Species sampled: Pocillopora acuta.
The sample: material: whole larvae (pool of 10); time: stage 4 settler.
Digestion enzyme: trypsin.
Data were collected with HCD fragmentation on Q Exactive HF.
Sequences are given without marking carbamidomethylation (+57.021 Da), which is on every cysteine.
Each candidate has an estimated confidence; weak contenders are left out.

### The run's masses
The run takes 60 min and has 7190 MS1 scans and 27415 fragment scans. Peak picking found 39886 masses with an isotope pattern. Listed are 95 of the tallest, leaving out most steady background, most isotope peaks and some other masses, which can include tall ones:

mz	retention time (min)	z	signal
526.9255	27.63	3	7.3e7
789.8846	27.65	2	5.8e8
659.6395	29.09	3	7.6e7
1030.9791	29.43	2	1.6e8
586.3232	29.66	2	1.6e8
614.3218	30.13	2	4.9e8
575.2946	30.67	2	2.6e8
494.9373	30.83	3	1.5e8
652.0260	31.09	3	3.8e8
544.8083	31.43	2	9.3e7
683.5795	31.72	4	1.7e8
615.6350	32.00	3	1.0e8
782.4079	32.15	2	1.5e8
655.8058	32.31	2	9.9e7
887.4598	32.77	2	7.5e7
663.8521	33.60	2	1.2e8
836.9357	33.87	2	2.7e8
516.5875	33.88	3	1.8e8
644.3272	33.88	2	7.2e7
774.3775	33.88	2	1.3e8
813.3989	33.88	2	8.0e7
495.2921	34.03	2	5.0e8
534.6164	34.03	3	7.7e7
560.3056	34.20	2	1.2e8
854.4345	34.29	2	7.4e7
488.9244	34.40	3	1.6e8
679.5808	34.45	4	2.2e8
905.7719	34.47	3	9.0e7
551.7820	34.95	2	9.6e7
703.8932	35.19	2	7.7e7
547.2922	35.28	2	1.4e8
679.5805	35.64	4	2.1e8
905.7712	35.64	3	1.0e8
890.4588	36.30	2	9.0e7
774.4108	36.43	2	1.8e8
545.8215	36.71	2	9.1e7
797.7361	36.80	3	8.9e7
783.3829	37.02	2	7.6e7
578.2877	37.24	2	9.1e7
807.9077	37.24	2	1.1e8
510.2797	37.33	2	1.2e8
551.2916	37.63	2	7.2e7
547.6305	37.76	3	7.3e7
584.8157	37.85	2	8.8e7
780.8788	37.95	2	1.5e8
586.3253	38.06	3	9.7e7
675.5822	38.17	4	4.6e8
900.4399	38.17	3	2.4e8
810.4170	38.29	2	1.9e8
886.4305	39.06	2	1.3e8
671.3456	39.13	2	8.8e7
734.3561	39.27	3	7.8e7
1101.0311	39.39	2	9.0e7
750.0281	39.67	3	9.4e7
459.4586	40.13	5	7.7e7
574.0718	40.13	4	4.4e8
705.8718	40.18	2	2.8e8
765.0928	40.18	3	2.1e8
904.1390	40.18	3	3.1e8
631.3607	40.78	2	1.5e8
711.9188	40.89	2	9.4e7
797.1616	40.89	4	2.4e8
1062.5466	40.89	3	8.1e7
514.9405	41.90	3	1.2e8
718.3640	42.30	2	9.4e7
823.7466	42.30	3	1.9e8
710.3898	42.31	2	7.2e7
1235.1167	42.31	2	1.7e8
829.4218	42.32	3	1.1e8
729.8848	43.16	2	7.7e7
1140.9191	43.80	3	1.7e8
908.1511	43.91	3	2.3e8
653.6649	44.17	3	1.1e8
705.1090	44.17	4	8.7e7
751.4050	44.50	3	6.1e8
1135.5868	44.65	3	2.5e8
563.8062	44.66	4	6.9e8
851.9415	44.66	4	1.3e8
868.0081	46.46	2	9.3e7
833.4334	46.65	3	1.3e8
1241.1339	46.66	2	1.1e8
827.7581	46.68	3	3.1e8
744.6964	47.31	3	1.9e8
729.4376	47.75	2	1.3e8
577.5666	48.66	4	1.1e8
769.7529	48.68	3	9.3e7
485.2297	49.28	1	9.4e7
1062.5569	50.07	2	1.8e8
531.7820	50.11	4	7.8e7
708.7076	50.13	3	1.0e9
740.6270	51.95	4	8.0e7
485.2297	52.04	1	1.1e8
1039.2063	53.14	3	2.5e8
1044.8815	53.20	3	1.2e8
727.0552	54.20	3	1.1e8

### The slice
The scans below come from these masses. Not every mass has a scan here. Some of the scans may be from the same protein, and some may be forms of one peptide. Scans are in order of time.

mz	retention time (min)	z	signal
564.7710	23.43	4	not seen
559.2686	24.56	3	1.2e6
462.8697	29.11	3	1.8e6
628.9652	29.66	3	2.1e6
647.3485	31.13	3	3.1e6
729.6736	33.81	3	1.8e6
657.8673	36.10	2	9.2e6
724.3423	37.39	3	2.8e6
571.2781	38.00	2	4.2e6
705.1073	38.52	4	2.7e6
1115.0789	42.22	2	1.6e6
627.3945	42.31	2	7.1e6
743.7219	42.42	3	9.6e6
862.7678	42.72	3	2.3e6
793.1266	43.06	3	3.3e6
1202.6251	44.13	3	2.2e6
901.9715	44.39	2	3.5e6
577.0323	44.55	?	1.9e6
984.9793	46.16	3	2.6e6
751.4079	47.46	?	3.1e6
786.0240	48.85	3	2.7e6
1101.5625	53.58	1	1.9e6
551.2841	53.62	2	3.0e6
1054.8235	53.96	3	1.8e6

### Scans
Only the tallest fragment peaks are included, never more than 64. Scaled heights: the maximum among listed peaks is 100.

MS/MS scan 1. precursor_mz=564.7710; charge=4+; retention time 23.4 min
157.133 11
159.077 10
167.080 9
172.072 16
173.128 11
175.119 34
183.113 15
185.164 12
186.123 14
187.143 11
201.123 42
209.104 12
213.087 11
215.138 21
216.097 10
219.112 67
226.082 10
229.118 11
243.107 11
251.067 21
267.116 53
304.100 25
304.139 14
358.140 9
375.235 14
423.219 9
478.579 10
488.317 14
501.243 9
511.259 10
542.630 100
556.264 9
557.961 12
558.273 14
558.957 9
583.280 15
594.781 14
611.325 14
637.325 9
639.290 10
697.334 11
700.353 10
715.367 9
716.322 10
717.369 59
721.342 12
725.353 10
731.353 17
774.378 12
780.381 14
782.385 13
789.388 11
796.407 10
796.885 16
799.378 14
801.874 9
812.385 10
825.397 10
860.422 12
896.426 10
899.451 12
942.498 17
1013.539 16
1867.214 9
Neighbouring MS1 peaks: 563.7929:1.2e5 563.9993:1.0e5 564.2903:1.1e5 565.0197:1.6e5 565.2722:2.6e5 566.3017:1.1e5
Putative peptide: YMNGAATNPDAHAFAHAAAQVK
Chance of being right: 85%
Could also be: none close
From: Xylose isomerase (pdam_00008864, A0A3M6TK47, Pocillopora damicornis)
Fragment ions: 717.369 y14(2+), 267.116 a2, 942.498 y9, 1013.539 y10, 611.325 y12(2+), 774.378 y15(2+), 860.422 y17(2+), 478.579 y14(3+)

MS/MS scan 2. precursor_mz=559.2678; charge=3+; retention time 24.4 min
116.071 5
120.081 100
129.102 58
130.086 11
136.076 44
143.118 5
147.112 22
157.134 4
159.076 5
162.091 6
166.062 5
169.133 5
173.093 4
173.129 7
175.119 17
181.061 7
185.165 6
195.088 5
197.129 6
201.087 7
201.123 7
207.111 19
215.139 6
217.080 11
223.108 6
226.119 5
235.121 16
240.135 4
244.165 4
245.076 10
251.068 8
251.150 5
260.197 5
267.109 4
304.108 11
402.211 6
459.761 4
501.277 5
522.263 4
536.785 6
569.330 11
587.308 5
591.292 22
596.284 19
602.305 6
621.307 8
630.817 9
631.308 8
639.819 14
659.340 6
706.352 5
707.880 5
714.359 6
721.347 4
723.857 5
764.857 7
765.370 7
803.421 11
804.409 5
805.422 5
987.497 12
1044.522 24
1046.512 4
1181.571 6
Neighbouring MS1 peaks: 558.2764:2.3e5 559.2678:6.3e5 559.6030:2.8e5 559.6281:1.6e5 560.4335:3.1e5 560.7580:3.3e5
Putative peptide: FSYPHGPSPTEESLK
Chance of being right: 99%
Could also be: none close
From: Complex I-B15 (pdam_00003993, A0A3M6TE55, Pocillopora damicornis)
Fragment ions: 120.081 imm F, 129.102 y1-H2O, 136.076 imm Y, 1044.522 y10, 591.292 y11(2+), 147.112 y1, 207.111 a2, 235.121 int. PH, 639.819 y12(2+), 987.497 y9, 217.080 int. ES, 130.086 y1-NH3, 803.421 y7, 630.817 y12-H2O(2+), 631.308 y12-NH3(2+), 764.857 y14(2+), 201.123 int. SL, 173.129 int. SL-CO, 402.211 y7(2+), 1181.571 y11, 195.088 int. HG, 587.308 y5-H2O, 260.197 y2, 706.352 y6, 721.347 y13(2+)

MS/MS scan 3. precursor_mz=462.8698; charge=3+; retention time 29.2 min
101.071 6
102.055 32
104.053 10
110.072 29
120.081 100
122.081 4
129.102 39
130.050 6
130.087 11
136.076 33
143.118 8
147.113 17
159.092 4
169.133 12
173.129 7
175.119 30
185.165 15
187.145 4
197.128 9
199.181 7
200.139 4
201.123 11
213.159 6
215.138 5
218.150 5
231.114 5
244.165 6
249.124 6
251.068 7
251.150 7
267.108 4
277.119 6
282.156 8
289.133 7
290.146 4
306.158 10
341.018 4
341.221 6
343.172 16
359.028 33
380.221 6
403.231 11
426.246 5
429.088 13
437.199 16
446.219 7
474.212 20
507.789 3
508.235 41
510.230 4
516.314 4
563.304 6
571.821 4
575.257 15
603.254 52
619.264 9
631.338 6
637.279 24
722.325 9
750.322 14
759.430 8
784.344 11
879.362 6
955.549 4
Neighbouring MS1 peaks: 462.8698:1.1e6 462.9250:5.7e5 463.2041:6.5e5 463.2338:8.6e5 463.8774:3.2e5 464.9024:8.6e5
Putative peptide: RGEMEFEAMMR
Chance of being right: 99%
Could also be: none close
From: Class II aldolase/adducin N-terminal domain-containing protein (pdam_00003556, A0A3M6V6J9, Pocillopora damicornis)
Fragment ions: 120.081 imm F, 603.254 b5, 508.235 y4, 102.055 imm E, 175.119 y1, 637.279 y5, 474.212 b4, 437.199 y3, 343.172 b3, 575.257 a5, 750.322 b6, 784.344 y6, 104.053 imm M, 306.158 y2, 619.264 y5-H2O, 722.325 a6, 446.219 a4, 289.133 y2-NH3, 249.124 int. EF-CO, 879.362 b7, 277.119 int. EF

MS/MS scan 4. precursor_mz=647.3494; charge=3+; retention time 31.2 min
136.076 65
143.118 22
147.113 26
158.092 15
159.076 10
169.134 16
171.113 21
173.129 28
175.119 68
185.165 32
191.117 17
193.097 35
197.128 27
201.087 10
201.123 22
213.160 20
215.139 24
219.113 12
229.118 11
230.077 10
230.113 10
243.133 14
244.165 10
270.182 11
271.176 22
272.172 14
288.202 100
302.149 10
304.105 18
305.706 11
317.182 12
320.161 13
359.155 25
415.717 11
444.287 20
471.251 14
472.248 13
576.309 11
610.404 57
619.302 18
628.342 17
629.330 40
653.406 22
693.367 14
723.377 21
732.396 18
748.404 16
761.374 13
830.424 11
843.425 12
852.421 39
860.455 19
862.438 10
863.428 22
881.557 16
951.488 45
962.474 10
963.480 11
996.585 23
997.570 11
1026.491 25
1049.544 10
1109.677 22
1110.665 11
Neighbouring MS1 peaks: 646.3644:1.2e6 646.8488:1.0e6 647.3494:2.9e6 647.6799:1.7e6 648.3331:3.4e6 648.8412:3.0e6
Putative peptide: GYGNENPVIDGTIPLKPR
Chance of being right: 90%
Could also be: none close
From: Right handed beta helix domain-containing protein (pdam_00018145, A0A3M6TY62, Pocillopora damicornis)
Fragment ions: 175.119 y1, 136.076 imm Y, 610.404 y5, 193.097 a2, 996.585 y9, 1109.677 y10, 653.406 y12(2+), 628.342 y17(3+), 881.557 y8, 158.092 y1-NH3, 272.172 y2, 305.706 y5(2+)

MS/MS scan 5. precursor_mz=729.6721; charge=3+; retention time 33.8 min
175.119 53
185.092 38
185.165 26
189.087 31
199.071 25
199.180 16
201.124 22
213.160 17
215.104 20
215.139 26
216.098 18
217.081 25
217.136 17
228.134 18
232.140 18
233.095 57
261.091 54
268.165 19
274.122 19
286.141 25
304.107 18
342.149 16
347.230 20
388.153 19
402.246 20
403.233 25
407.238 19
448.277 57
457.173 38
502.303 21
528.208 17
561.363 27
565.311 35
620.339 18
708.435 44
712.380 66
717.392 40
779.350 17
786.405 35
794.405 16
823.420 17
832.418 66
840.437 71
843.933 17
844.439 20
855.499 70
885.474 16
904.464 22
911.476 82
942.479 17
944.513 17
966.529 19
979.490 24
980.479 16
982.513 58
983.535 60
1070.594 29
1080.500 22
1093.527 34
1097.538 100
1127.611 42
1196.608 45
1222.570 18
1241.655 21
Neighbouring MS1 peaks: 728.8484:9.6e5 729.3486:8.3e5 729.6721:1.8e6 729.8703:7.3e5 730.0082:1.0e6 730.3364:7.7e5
Putative peptide: ATLTASM(+15.99)CLENFDSQVVER
Chance of being right: 90%
Could also be: none close
From: Actin-related protein 2/3 complex subunit 4 (pdam_00019777, A0A3M6T475, Pocillopora damicornis)
Fragment ions: 832.418 y7, 175.119 y1, 717.392 y6, 1093.527 y9, 403.233 y3, 979.490 y8, 502.303 y4, 268.165 b3-H2O, 1222.570 y10
Apparently also in the isolation window: DTNGSQFFITTVK, charge 2, m/z 729.37; its peaks: 217.081 b2, 347.230 y3, 448.277 y4, 561.363 y5, 708.435 y6, 855.499 y7, 1070.594 y9, 1127.611 y10, 1241.655 y11

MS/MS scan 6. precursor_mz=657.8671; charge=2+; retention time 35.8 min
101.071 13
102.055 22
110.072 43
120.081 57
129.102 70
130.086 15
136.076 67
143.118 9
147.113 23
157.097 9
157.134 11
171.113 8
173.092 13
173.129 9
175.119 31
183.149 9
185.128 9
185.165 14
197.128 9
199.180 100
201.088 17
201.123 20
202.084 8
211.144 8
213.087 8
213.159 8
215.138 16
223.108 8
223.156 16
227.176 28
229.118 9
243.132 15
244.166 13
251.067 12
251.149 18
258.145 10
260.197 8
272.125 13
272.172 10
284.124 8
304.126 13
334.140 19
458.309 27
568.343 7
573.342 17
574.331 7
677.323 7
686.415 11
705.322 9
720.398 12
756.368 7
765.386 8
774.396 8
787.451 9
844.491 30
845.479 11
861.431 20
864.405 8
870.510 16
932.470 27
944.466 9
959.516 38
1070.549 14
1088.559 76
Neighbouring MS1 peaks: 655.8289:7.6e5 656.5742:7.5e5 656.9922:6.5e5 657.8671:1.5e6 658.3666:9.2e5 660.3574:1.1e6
Putative peptide: LIEDGTLDALVR
Chance of being right: 99%
Could also be: none close
From: Xylose isomerase (pdam_00008864, A0A3M6TK47, Pocillopora damicornis)
Fragment ions: 199.180 a2, 1088.559 y10, 959.516 y9, 175.119 y1, 844.491 y8, 227.176 b2, 458.309 y4, 102.055 imm E, 573.342 y5, 1070.549 y10-H2O, 686.415 y6
Apparently also in the isolation window: VGDIASELDELR, charge 2, m/z 658.84; its peaks: 157.097 b2, 272.125 b3, 774.396 y6, 861.431 y7, 932.470 y8

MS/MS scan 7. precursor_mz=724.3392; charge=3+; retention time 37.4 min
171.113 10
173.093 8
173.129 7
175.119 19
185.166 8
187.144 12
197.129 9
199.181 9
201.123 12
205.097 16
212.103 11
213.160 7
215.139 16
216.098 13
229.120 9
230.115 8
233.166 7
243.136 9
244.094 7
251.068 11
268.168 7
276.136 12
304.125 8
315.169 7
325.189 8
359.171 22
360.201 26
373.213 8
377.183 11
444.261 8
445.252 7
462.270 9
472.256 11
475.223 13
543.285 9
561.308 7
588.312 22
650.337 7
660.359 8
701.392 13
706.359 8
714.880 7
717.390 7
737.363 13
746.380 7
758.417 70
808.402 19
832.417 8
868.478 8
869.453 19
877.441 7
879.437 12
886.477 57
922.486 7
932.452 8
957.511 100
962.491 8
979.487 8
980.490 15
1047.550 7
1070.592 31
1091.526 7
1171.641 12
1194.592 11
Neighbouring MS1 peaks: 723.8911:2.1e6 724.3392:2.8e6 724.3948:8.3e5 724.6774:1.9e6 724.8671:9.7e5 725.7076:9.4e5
Compared with scan 5, the neutral mass is about 16.00 Da lighter. Recurring here: that scan's y1, y6, y7 and y8.
Putative peptide: ATLTASMCLENFDSQVVER
Chance of being right: 90%
Could also be: none close
From: Actin-related protein 2/3 complex subunit 4 (pdam_00019777, A0A3M6T475, Pocillopora damicornis)
Fragment ions: 175.119 y1, 173.093 b2, 832.417 y7, 979.487 y8, 717.390 y6, 268.168 b3-H2O

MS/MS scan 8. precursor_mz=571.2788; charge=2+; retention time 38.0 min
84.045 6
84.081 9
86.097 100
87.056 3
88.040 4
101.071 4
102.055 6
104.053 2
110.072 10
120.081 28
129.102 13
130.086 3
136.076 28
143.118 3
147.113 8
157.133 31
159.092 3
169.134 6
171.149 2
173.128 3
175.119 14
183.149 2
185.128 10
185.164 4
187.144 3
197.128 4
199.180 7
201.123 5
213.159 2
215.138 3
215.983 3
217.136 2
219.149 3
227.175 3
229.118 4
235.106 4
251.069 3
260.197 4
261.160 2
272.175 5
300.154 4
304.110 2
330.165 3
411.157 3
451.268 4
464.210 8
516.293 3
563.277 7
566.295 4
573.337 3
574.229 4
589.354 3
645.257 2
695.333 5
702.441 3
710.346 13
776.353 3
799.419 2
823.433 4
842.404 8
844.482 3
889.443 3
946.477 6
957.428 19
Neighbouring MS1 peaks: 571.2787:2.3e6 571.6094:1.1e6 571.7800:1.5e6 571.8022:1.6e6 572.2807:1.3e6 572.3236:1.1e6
Putative peptide: AIDFEDYLR
Chance of being right: 99%
Could also be: none close
From: Fibrinogen C-terminal domain-containing protein (pdam_00007274, A0A3M6UNX6, Pocillopora damicornis)
Fragment ions: 86.097 imm L/I, 157.133 a2, 120.081 imm F, 136.076 imm Y, 957.428 y7, 175.119 y1, 185.128 b2, 842.404 y6, 102.055 imm E, 84.045 imm E-H2O, 695.333 y5, 201.123 int. ID-CO, 451.268 y3, 566.295 y4, 229.118 int. ID, 300.154 b3, 88.040 imm D
Apparently also in the isolation window: EKGNAFEIIFVSSDR, charge 3, m/z 571.29; its peaks: 464.210 y4, 563.277 y5, 710.346 y6, 776.353 b7, 823.433 y7, 889.443 b8

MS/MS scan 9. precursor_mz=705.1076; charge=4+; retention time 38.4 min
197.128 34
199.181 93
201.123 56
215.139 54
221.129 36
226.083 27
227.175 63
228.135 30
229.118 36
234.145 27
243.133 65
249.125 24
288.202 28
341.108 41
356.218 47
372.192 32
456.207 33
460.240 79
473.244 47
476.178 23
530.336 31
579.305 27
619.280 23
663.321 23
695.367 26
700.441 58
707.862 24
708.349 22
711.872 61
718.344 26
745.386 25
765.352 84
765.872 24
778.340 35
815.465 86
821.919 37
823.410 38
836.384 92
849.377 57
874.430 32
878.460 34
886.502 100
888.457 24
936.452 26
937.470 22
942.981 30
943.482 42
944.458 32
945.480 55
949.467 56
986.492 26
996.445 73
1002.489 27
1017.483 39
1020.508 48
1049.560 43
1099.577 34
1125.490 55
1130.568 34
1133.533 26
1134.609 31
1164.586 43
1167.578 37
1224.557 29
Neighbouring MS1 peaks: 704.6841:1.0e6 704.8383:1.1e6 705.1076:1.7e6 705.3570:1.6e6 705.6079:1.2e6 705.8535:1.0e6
Putative peptide: none found

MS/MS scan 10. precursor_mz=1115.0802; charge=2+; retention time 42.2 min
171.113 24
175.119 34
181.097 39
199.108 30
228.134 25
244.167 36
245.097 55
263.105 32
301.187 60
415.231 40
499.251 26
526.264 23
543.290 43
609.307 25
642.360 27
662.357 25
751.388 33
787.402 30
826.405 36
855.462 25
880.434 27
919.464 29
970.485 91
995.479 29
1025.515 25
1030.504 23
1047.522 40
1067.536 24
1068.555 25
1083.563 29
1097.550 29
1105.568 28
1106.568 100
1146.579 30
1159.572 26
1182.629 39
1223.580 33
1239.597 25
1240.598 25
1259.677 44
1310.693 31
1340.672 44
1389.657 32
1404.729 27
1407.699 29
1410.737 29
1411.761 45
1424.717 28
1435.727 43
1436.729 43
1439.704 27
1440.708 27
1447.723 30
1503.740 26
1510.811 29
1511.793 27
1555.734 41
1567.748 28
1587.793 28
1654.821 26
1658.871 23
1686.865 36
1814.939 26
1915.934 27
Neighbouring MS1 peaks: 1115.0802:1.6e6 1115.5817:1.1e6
Putative peptide: VLRDELEDLVQNYVQNGPK
Chance of being right: 99%
Could also be: none close
From: Class II aldolase/adducin N-terminal domain-containing protein (pdam_00003556, A0A3M6V6J9, Pocillopora damicornis)
Fragment ions: 1106.568 parent-NH3(2+), 970.485 b8, 301.187 y3, 1259.677 y11, 543.290 y5, 1047.522 y9, 415.231 y4, 1182.629 b10, 1686.865 b14, 244.167 y2, 1310.693 b11, 1146.579 y10, 1407.699 b12-NH3, 1083.563 b9, 919.464 y8, 1587.793 b13, 1424.717 b12, 642.360 y6, 1814.939 b15, 1503.740 y13, 228.134 int. VQ, 855.462 b7, 526.264 y5-NH3, 1030.504 y9-NH3, 1658.871 a14

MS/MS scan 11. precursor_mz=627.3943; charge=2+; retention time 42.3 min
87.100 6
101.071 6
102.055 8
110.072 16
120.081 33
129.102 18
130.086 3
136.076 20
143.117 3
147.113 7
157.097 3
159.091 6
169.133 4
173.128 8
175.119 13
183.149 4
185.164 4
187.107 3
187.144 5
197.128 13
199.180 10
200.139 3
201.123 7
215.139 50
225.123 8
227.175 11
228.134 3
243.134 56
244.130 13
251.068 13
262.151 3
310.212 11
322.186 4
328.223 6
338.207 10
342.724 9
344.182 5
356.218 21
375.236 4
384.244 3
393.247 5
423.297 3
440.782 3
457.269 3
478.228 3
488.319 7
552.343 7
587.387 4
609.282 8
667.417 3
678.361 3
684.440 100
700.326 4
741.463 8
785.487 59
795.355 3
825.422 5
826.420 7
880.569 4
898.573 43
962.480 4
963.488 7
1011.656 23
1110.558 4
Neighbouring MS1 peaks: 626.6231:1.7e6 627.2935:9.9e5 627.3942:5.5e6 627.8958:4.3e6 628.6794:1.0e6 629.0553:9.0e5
Putative peptide: ELLLTPVIISR
Chance of being right: 99%
Could also be: none close
From: Actin-related protein 2/3 complex subunit 4 (pdam_00019777, A0A3M6T475, Pocillopora damicornis)
Fragment ions: 684.440 y6, 785.487 y7, 243.134 b2, 215.139 a2, 898.573 y8, 1011.656 y9, 356.218 b3, 197.128 int. PV, 175.119 y1, 227.175 int. LL, 310.212 int. PVI, 199.180 int. LL-CO, 338.207 b3-H2O, 342.724 y6(2+), 102.055 a1, 225.123 b2-H2O, 173.128 int. IS-CO, 488.319 y4, 201.123 int. IS, 552.343 b5-H2O, 328.223 a3, 393.247 y7(2+), 880.569 y8-H2O, 587.387 y5, 169.133 int. PV-CO, 375.236 y3, 262.151 y2, 423.297 int. PVII, 440.782 y8-H2O(2+), 384.244 y7-H2O(2+), 667.417 y6-NH3

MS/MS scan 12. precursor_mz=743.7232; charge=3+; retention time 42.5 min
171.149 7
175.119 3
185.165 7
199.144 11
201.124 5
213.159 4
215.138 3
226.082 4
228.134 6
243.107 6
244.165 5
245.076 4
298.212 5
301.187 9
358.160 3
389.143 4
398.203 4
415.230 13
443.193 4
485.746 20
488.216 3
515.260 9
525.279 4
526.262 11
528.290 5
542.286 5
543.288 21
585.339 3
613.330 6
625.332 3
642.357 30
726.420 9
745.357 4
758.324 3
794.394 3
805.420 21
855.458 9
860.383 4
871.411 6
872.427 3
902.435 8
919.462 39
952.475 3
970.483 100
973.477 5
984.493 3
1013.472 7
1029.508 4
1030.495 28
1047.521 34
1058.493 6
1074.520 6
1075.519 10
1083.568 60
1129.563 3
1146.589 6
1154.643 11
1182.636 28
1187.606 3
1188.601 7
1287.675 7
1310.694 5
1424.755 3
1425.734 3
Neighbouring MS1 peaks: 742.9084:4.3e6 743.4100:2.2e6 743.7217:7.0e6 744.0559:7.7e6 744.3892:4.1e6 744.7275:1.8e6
The same neutral mass as scan 10, at another charge and at about the same time. The peaks in common include that scan's y2, y3, y4, y5, y6, y8, y9 and y10.
Putative peptide: VLRDELEDLVQNYVQNGPK
Chance of being right: 99%
Could also be: none close
From: Class II aldolase/adducin N-terminal domain-containing protein (pdam_00003556, A0A3M6V6J9, Pocillopora damicornis)
Fragment ions: 970.483 b8, 1083.568 b9, 919.462 y8, 1047.521 y9, 642.357 y6, 1030.495 y9-NH3, 1182.636 b10, 805.420 y7, 543.288 y5, 485.746 b8(2+), 415.230 y4, 526.262 y5-NH3, 1154.643 a10, 726.420 b6, 855.458 b7, 301.187 y3, 902.435 y8-NH3, 185.165 a2, 1146.589 y10, 613.330 b5, 228.134 int. VQ, 243.107 int. QN, 542.286 b9(2+), 244.165 y2, 1310.694 b11, 213.159 b2, 398.203 y4-NH3, 245.076 int. DE, 952.475 b8-H2O, 1129.563 y10-NH3, 358.160 int. DEL, 625.332 y6-NH3, 984.493 b17-H2O(2+), 585.339 a5

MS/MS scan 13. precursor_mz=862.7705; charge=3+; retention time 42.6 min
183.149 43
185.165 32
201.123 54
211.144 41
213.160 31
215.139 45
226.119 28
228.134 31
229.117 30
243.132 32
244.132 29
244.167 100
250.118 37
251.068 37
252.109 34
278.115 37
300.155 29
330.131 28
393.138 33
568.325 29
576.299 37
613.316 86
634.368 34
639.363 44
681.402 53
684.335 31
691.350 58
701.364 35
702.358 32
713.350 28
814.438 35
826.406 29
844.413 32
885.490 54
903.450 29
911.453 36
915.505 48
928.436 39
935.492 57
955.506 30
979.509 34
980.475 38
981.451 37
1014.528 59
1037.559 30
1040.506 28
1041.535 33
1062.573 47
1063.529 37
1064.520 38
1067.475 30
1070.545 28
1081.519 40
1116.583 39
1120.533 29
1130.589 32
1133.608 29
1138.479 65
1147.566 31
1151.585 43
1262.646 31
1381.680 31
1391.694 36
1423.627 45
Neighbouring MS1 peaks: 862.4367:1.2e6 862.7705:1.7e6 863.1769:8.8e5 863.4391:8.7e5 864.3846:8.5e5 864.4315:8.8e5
Putative peptide: NHGIVICGETIEEAFYLAHNAVK with an M+1 precursor
Chance of being right: 99%
Could also be: none close
From: Class II aldolase/adducin N-terminal domain-containing protein (pdam_00003556, A0A3M6V6J9, Pocillopora damicornis)
Fragment ions: 915.505 y8, 1062.573 y9, 639.363 y6, 1081.519 b10, 1116.583 y10-NH3, 1391.694 y12, 634.368 b6, 252.109 b2, 1262.646 y11, 1133.608 y10, 568.325 y5

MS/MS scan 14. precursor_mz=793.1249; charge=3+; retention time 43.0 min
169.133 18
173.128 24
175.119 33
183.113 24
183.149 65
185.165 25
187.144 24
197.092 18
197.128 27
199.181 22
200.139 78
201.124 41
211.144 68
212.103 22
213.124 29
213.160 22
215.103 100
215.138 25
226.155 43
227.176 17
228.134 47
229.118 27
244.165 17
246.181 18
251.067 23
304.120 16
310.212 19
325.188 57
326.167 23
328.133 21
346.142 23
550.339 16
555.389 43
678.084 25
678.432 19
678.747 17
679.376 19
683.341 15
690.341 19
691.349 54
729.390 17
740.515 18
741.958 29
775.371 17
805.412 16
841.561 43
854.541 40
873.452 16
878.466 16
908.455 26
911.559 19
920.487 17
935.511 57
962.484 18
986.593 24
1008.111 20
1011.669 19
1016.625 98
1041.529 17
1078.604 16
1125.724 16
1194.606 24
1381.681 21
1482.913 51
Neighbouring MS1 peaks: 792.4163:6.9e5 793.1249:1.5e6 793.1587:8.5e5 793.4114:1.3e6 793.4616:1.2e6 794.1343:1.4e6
Putative peptide: (+42.01)-ATMPLNPKPFLNGLTGKPVIVK
Chance of being right: 90%
Could also be: none close
From: Sm protein F (PMEA_00004991, A0AAU9WC89, Pocillopora meandrina)
Fragment ions: 215.103 b2, 1016.625 y19(2+), 325.188 int. PLN, 1482.913 y14, 555.389 y5, 841.561 y8, 854.541 y16(2+), 741.958 y14(2+), 678.084 y19(3+), 346.142 b3, 328.133 b3-H2O, 1008.111 y19-NH3(2+), 911.559 y17(2+), 1011.669 y10, 310.212 int. PVI, 740.515 y7, 246.181 y2, 197.092 b2-H2O, 1125.724 y11, 878.466 b8-NH3, 550.339 int. PLNPK

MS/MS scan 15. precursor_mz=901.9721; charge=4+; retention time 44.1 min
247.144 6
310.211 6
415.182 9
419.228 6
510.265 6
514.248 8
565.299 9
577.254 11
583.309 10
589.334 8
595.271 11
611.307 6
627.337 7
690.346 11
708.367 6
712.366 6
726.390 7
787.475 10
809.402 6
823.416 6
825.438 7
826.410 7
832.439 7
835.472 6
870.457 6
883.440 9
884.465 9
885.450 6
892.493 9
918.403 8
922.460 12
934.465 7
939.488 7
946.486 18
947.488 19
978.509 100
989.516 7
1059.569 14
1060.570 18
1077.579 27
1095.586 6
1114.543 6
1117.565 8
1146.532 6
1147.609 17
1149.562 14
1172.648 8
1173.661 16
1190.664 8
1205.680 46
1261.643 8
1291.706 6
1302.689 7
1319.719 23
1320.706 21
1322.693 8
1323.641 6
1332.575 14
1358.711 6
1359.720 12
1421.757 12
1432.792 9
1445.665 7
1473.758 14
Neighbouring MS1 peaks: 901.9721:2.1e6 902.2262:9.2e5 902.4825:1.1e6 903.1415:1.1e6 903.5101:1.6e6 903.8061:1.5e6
Putative peptide: FAAEEFKVPPATSAIITNDGIGINPSQSAGNVFLK with an M+1 precursor
Chance of being right: 50%
Could also be: FAAEEFKVPPATSAIITN(+0.98)DGIGINPSQSAGNVFLK - 5%
Deamidation and a 13C precursor both add about 1 Da.
From: Ubiquitin-fold modifier 1 (pdam_00013070, A0A3M6TJE2, Pocillopora damicornis), if the peptide is right
Fragment ions (first sequence): 947.488 y9-NH3 13C, 946.486 y9-NH3, 1147.609 y11, 922.460 b8, 565.299 y11-H2O(2+), 1261.643 y12, 510.265 b9(2+), 835.472 y8

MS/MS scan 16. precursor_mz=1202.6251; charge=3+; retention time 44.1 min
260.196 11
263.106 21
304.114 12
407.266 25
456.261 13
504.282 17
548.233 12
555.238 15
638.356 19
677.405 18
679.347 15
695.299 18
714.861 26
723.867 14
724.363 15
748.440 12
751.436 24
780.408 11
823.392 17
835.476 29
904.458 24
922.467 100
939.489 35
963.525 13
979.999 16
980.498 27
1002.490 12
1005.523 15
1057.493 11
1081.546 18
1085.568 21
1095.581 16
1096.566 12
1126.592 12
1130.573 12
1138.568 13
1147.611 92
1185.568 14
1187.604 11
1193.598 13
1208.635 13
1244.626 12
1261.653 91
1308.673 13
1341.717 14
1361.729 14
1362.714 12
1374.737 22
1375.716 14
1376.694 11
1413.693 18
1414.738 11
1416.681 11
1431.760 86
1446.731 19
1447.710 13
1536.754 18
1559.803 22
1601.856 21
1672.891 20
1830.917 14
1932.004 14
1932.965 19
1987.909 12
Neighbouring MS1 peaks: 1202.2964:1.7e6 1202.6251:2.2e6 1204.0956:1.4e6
Putative peptide: FAAEEFKVPPATSAIITNDGIGINPSQSAGNVFLK with an M+2 precursor
Chance of being right: 75%
Could also be: FAAEEFKVPPATSAIITN(+0.98)DGIGINPSQSAGNVFLK with an M+1 precursor - 20%
Deamidation and a 13C precursor both add about 1 Da.
From: Ubiquitin-fold modifier 1 (pdam_00013070, A0A3M6TJE2, Pocillopora damicornis)
Fragment ions (first sequence): 922.467 b8, 1147.611 y11, 1261.653 y12, 1431.760 y14, 835.476 y8, 714.861 b14-H2O(2+), 407.266 y3, 904.458 b8-H2O, 1374.737 y13, 1559.803 b15, 1601.856 y16, 1672.891 b16, 1446.731 b14, 677.405 y6, 695.299 b6, 823.392 b7, 504.282 int. EFKV, 724.363 b14(2+) 13C, 679.347 b13-H2O(2+), 1375.716 b13, 1341.717 y27(2+), 723.867 b14(2+), 1830.917 y18, 1932.004 y19, 963.525 y9, 1244.626 y12-NH3, 1130.573 y11-NH3, 748.440 y7, 1002.490 b9-NH3, 548.233 b5, 1414.738 y14-NH3, 260.196 y2, 1187.604 b11, 1376.694 b27-NH3(2+), 780.408 b15(2+)

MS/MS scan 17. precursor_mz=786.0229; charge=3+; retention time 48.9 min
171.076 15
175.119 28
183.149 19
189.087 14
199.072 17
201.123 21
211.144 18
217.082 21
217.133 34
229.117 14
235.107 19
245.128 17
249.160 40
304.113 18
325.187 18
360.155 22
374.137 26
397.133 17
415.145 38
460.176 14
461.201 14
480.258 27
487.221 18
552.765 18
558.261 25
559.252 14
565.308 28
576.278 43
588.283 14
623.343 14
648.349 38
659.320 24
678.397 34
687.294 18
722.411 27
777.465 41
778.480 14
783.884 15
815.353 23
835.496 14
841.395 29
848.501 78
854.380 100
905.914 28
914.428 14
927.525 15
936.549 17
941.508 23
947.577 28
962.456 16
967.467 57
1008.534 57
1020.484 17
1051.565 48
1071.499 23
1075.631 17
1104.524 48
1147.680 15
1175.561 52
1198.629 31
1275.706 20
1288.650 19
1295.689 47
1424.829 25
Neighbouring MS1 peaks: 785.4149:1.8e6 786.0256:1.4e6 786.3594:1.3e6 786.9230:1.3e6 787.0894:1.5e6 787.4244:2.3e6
Putative peptide: ESTDLEDMFIAHIGAMDSFAR
Chance of being right: 99%
Could also be: none close
From: Xylose isomerase (pdam_00008864, A0A3M6TK47, Pocillopora damicornis)
Fragment ions: 854.380 y8, 967.467 y9, 1175.561 y11, 1104.524 y10, 415.145 b4-H2O, 841.395 y15(2+), 175.119 y1, 905.914 y16(2+), 480.258 y4, 217.082 b2, 1288.650 y12, 552.765 y10(2+), 304.113 int. STD, 199.072 b2-H2O, 962.456 y17(2+), 783.884 y14(2+), 189.087 a2, 588.283 y11(2+)
Apparently also in the isolation window: YLPFDTIVTFEVK, charge 2, m/z 786.42; its peaks: 623.343 y5, 722.411 y6, 835.496 y7, 1051.565 y9, 1198.629 y10, 1295.689 y11

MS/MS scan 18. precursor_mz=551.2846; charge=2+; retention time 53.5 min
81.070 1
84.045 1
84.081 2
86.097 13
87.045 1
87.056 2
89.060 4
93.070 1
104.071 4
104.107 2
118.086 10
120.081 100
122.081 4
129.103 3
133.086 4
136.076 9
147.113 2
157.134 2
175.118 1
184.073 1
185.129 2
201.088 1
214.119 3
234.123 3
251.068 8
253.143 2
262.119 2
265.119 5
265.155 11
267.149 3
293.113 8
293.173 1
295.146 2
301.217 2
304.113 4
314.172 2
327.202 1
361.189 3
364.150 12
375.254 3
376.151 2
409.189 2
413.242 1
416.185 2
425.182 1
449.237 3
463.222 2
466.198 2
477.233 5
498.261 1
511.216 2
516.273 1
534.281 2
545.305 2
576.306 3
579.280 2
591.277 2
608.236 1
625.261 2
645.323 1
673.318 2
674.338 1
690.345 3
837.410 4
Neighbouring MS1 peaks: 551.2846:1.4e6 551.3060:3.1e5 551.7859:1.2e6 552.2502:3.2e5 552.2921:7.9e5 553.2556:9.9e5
Putative peptide: YEAIVNFFV
Chance of being right: 99%
Could also be: none close
From: Xylose isomerase (pdam_00008864, A0A3M6TK47, Pocillopora damicornis)
Fragment ions: 120.081 imm F, 86.097 imm L/I, 364.150 b3, 265.155 y2, 118.086 y1, 136.076 imm Y, 293.113 b2, 477.233 b4, 265.119 a2, 837.410 b7, 214.119 int. VN, 690.345 b6, 361.189 int. VNF, 267.149 int. FF-CO, 449.237 a4, 576.306 b5, 234.123 int. NF-CO, 262.119 int. NF, 185.129 int. AI, 87.056 imm N, 295.146 int. FF, 409.189 int. NFF, 673.318 b6-NH3, 157.134 int. AI-CO, 314.172 int. EAI, 84.045 imm E-H2O, 327.202 int. IVN, 413.242 int. EAIV, 201.088 int. EA

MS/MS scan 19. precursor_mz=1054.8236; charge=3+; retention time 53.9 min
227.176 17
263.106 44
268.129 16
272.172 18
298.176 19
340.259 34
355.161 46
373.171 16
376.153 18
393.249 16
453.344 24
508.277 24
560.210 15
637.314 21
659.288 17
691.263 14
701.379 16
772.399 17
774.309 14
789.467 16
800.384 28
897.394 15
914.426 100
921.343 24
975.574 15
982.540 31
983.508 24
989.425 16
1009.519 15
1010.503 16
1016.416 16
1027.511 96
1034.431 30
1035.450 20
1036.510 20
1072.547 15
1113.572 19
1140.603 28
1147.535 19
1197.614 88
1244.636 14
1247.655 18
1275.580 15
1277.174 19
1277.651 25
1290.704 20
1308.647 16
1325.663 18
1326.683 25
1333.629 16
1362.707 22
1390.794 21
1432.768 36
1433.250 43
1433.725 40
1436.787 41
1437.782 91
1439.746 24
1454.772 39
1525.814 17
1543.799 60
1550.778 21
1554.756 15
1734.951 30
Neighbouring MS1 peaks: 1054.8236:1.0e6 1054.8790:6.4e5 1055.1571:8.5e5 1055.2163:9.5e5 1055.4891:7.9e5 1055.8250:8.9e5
Putative peptide: LSDEDVDM(+15.99)LLQGFEDNQGLINYEDFVK
Chance of being right: 99%
Could also be: none close
From: EF-hand domain-containing protein (pdam_00009175, A0A3M6TU64, Pocillopora damicornis)
Fragment ions: 914.426 y7, 1027.511 y8, 1197.614 y10, 1034.431 b9, 800.384 y6, 1140.603 y9, 508.277 y4, 921.343 b8, 637.314 y5, 1147.535 b10, 376.153 int. DM(+15.99)L, 1325.663 y11, 659.288 b6, 393.249 y3, 1016.416 b9-H2O, 1308.647 y11-NH3, 1554.756 y13, 560.210 b5, 1275.580 b11, 897.394 y7-NH3, 774.309 b7

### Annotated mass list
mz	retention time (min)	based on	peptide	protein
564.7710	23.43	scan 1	YMNGAATNPDAHAFAHAAAQVK	Xylose isomerase (A0A3M6TK47)
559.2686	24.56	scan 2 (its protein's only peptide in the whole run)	FSYPHGPSPTEESLK	Complex I-B15 (A0A3M6TE55) (rests on one peptide)
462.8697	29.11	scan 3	RGEMEFEAMMR	Class II aldolase/adducin N-terminal domain-containing protein (A0A3M6V6J9)
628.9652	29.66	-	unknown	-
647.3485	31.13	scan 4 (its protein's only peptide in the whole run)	GYGNENPVIDGTIPLKPR	Right handed beta helix domain-containing protein (A0A3M6TY62) (rests on one peptide)
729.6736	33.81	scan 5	ATLTASM(+15.99)CLENFDSQVVER	Actin-related protein 2/3 complex subunit 4 (A0A3M6T475)
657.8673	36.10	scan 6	LIEDGTLDALVR	Xylose isomerase (A0A3M6TK47)
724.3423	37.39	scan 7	ATLTASMCLENFDSQVVER	Actin-related protein 2/3 complex subunit 4 (A0A3M6T475)
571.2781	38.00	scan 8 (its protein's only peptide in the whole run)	AIDFEDYLR	Fibrinogen C-terminal domain-containing protein (A0A3M6UNX6) (rests on one peptide)
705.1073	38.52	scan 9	unknown	-
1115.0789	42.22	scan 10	VLRDELEDLVQNYVQNGPK	Class II aldolase/adducin N-terminal domain-containing protein (A0A3M6V6J9)
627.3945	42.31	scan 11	ELLLTPVIISR	Actin-related protein 2/3 complex subunit 4 (A0A3M6T475)
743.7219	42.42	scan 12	VLRDELEDLVQNYVQNGPK	Class II aldolase/adducin N-terminal domain-containing protein (A0A3M6V6J9)
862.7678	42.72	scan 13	NHGIVICGETIEEAFYLAHNAVK with an M+1 precursor	Class II aldolase/adducin N-terminal domain-containing protein (A0A3M6V6J9)
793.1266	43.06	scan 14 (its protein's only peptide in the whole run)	(+42.01)-ATMPLNPKPFLNGLTGKPVIVK	Sm protein F (A0AAU9WC89) (rests on one peptide)
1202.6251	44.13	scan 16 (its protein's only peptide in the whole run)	FAAEEFKVPPATSAIITNDGIGINPSQSAGNVFLK with an M+2 precursor (uncertain)	Ubiquitin-fold modifier 1 (A0A3M6TJE2) (rests on one peptide)
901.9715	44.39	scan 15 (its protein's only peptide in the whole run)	FAAEEFKVPPATSAIITNDGIGINPSQSAGNVFLK with an M+1 precursor (uncertain)	Ubiquitin-fold modifier 1 (A0A3M6TJE2), if the peptide is right (rests on one peptide)
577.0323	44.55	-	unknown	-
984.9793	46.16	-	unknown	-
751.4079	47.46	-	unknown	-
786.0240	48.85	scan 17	ESTDLEDMFIAHIGAMDSFAR	Xylose isomerase (A0A3M6TK47)
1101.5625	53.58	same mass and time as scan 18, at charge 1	YEAIVNFFV	Xylose isomerase (A0A3M6TK47)
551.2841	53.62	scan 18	YEAIVNFFV	Xylose isomerase (A0A3M6TK47)
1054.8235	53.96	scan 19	LSDEDVDM(+15.99)LLQGFEDNQGLINYEDFVK	EF-hand domain-containing protein (A0A3M6TU64)

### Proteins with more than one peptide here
- Scans 1, 6, 17 and 18: 4 peptides of Xylose isomerase (pdam_00008864, A0A3M6TK47, Pocillopora damicornis). These scans cover residues 124-145, 319-339, 347-358 and 402-410 of its 410 residues.
- Scans 3, 10, 12 and 13: 3 peptides of Class II aldolase/adducin N-terminal domain-containing protein (pdam_00003556, A0A3M6V6J9, Pocillopora damicornis). These scans cover residues 54-72, 277-299 and 346-356 of its 593 residues.
- Scans 5, 7 and 11: 2 peptides of Actin-related protein 2/3 complex subunit 4 (pdam_00019777, A0A3M6T475, Pocillopora damicornis). These scans cover residues 14-32 and 45-55 of its 168 residues.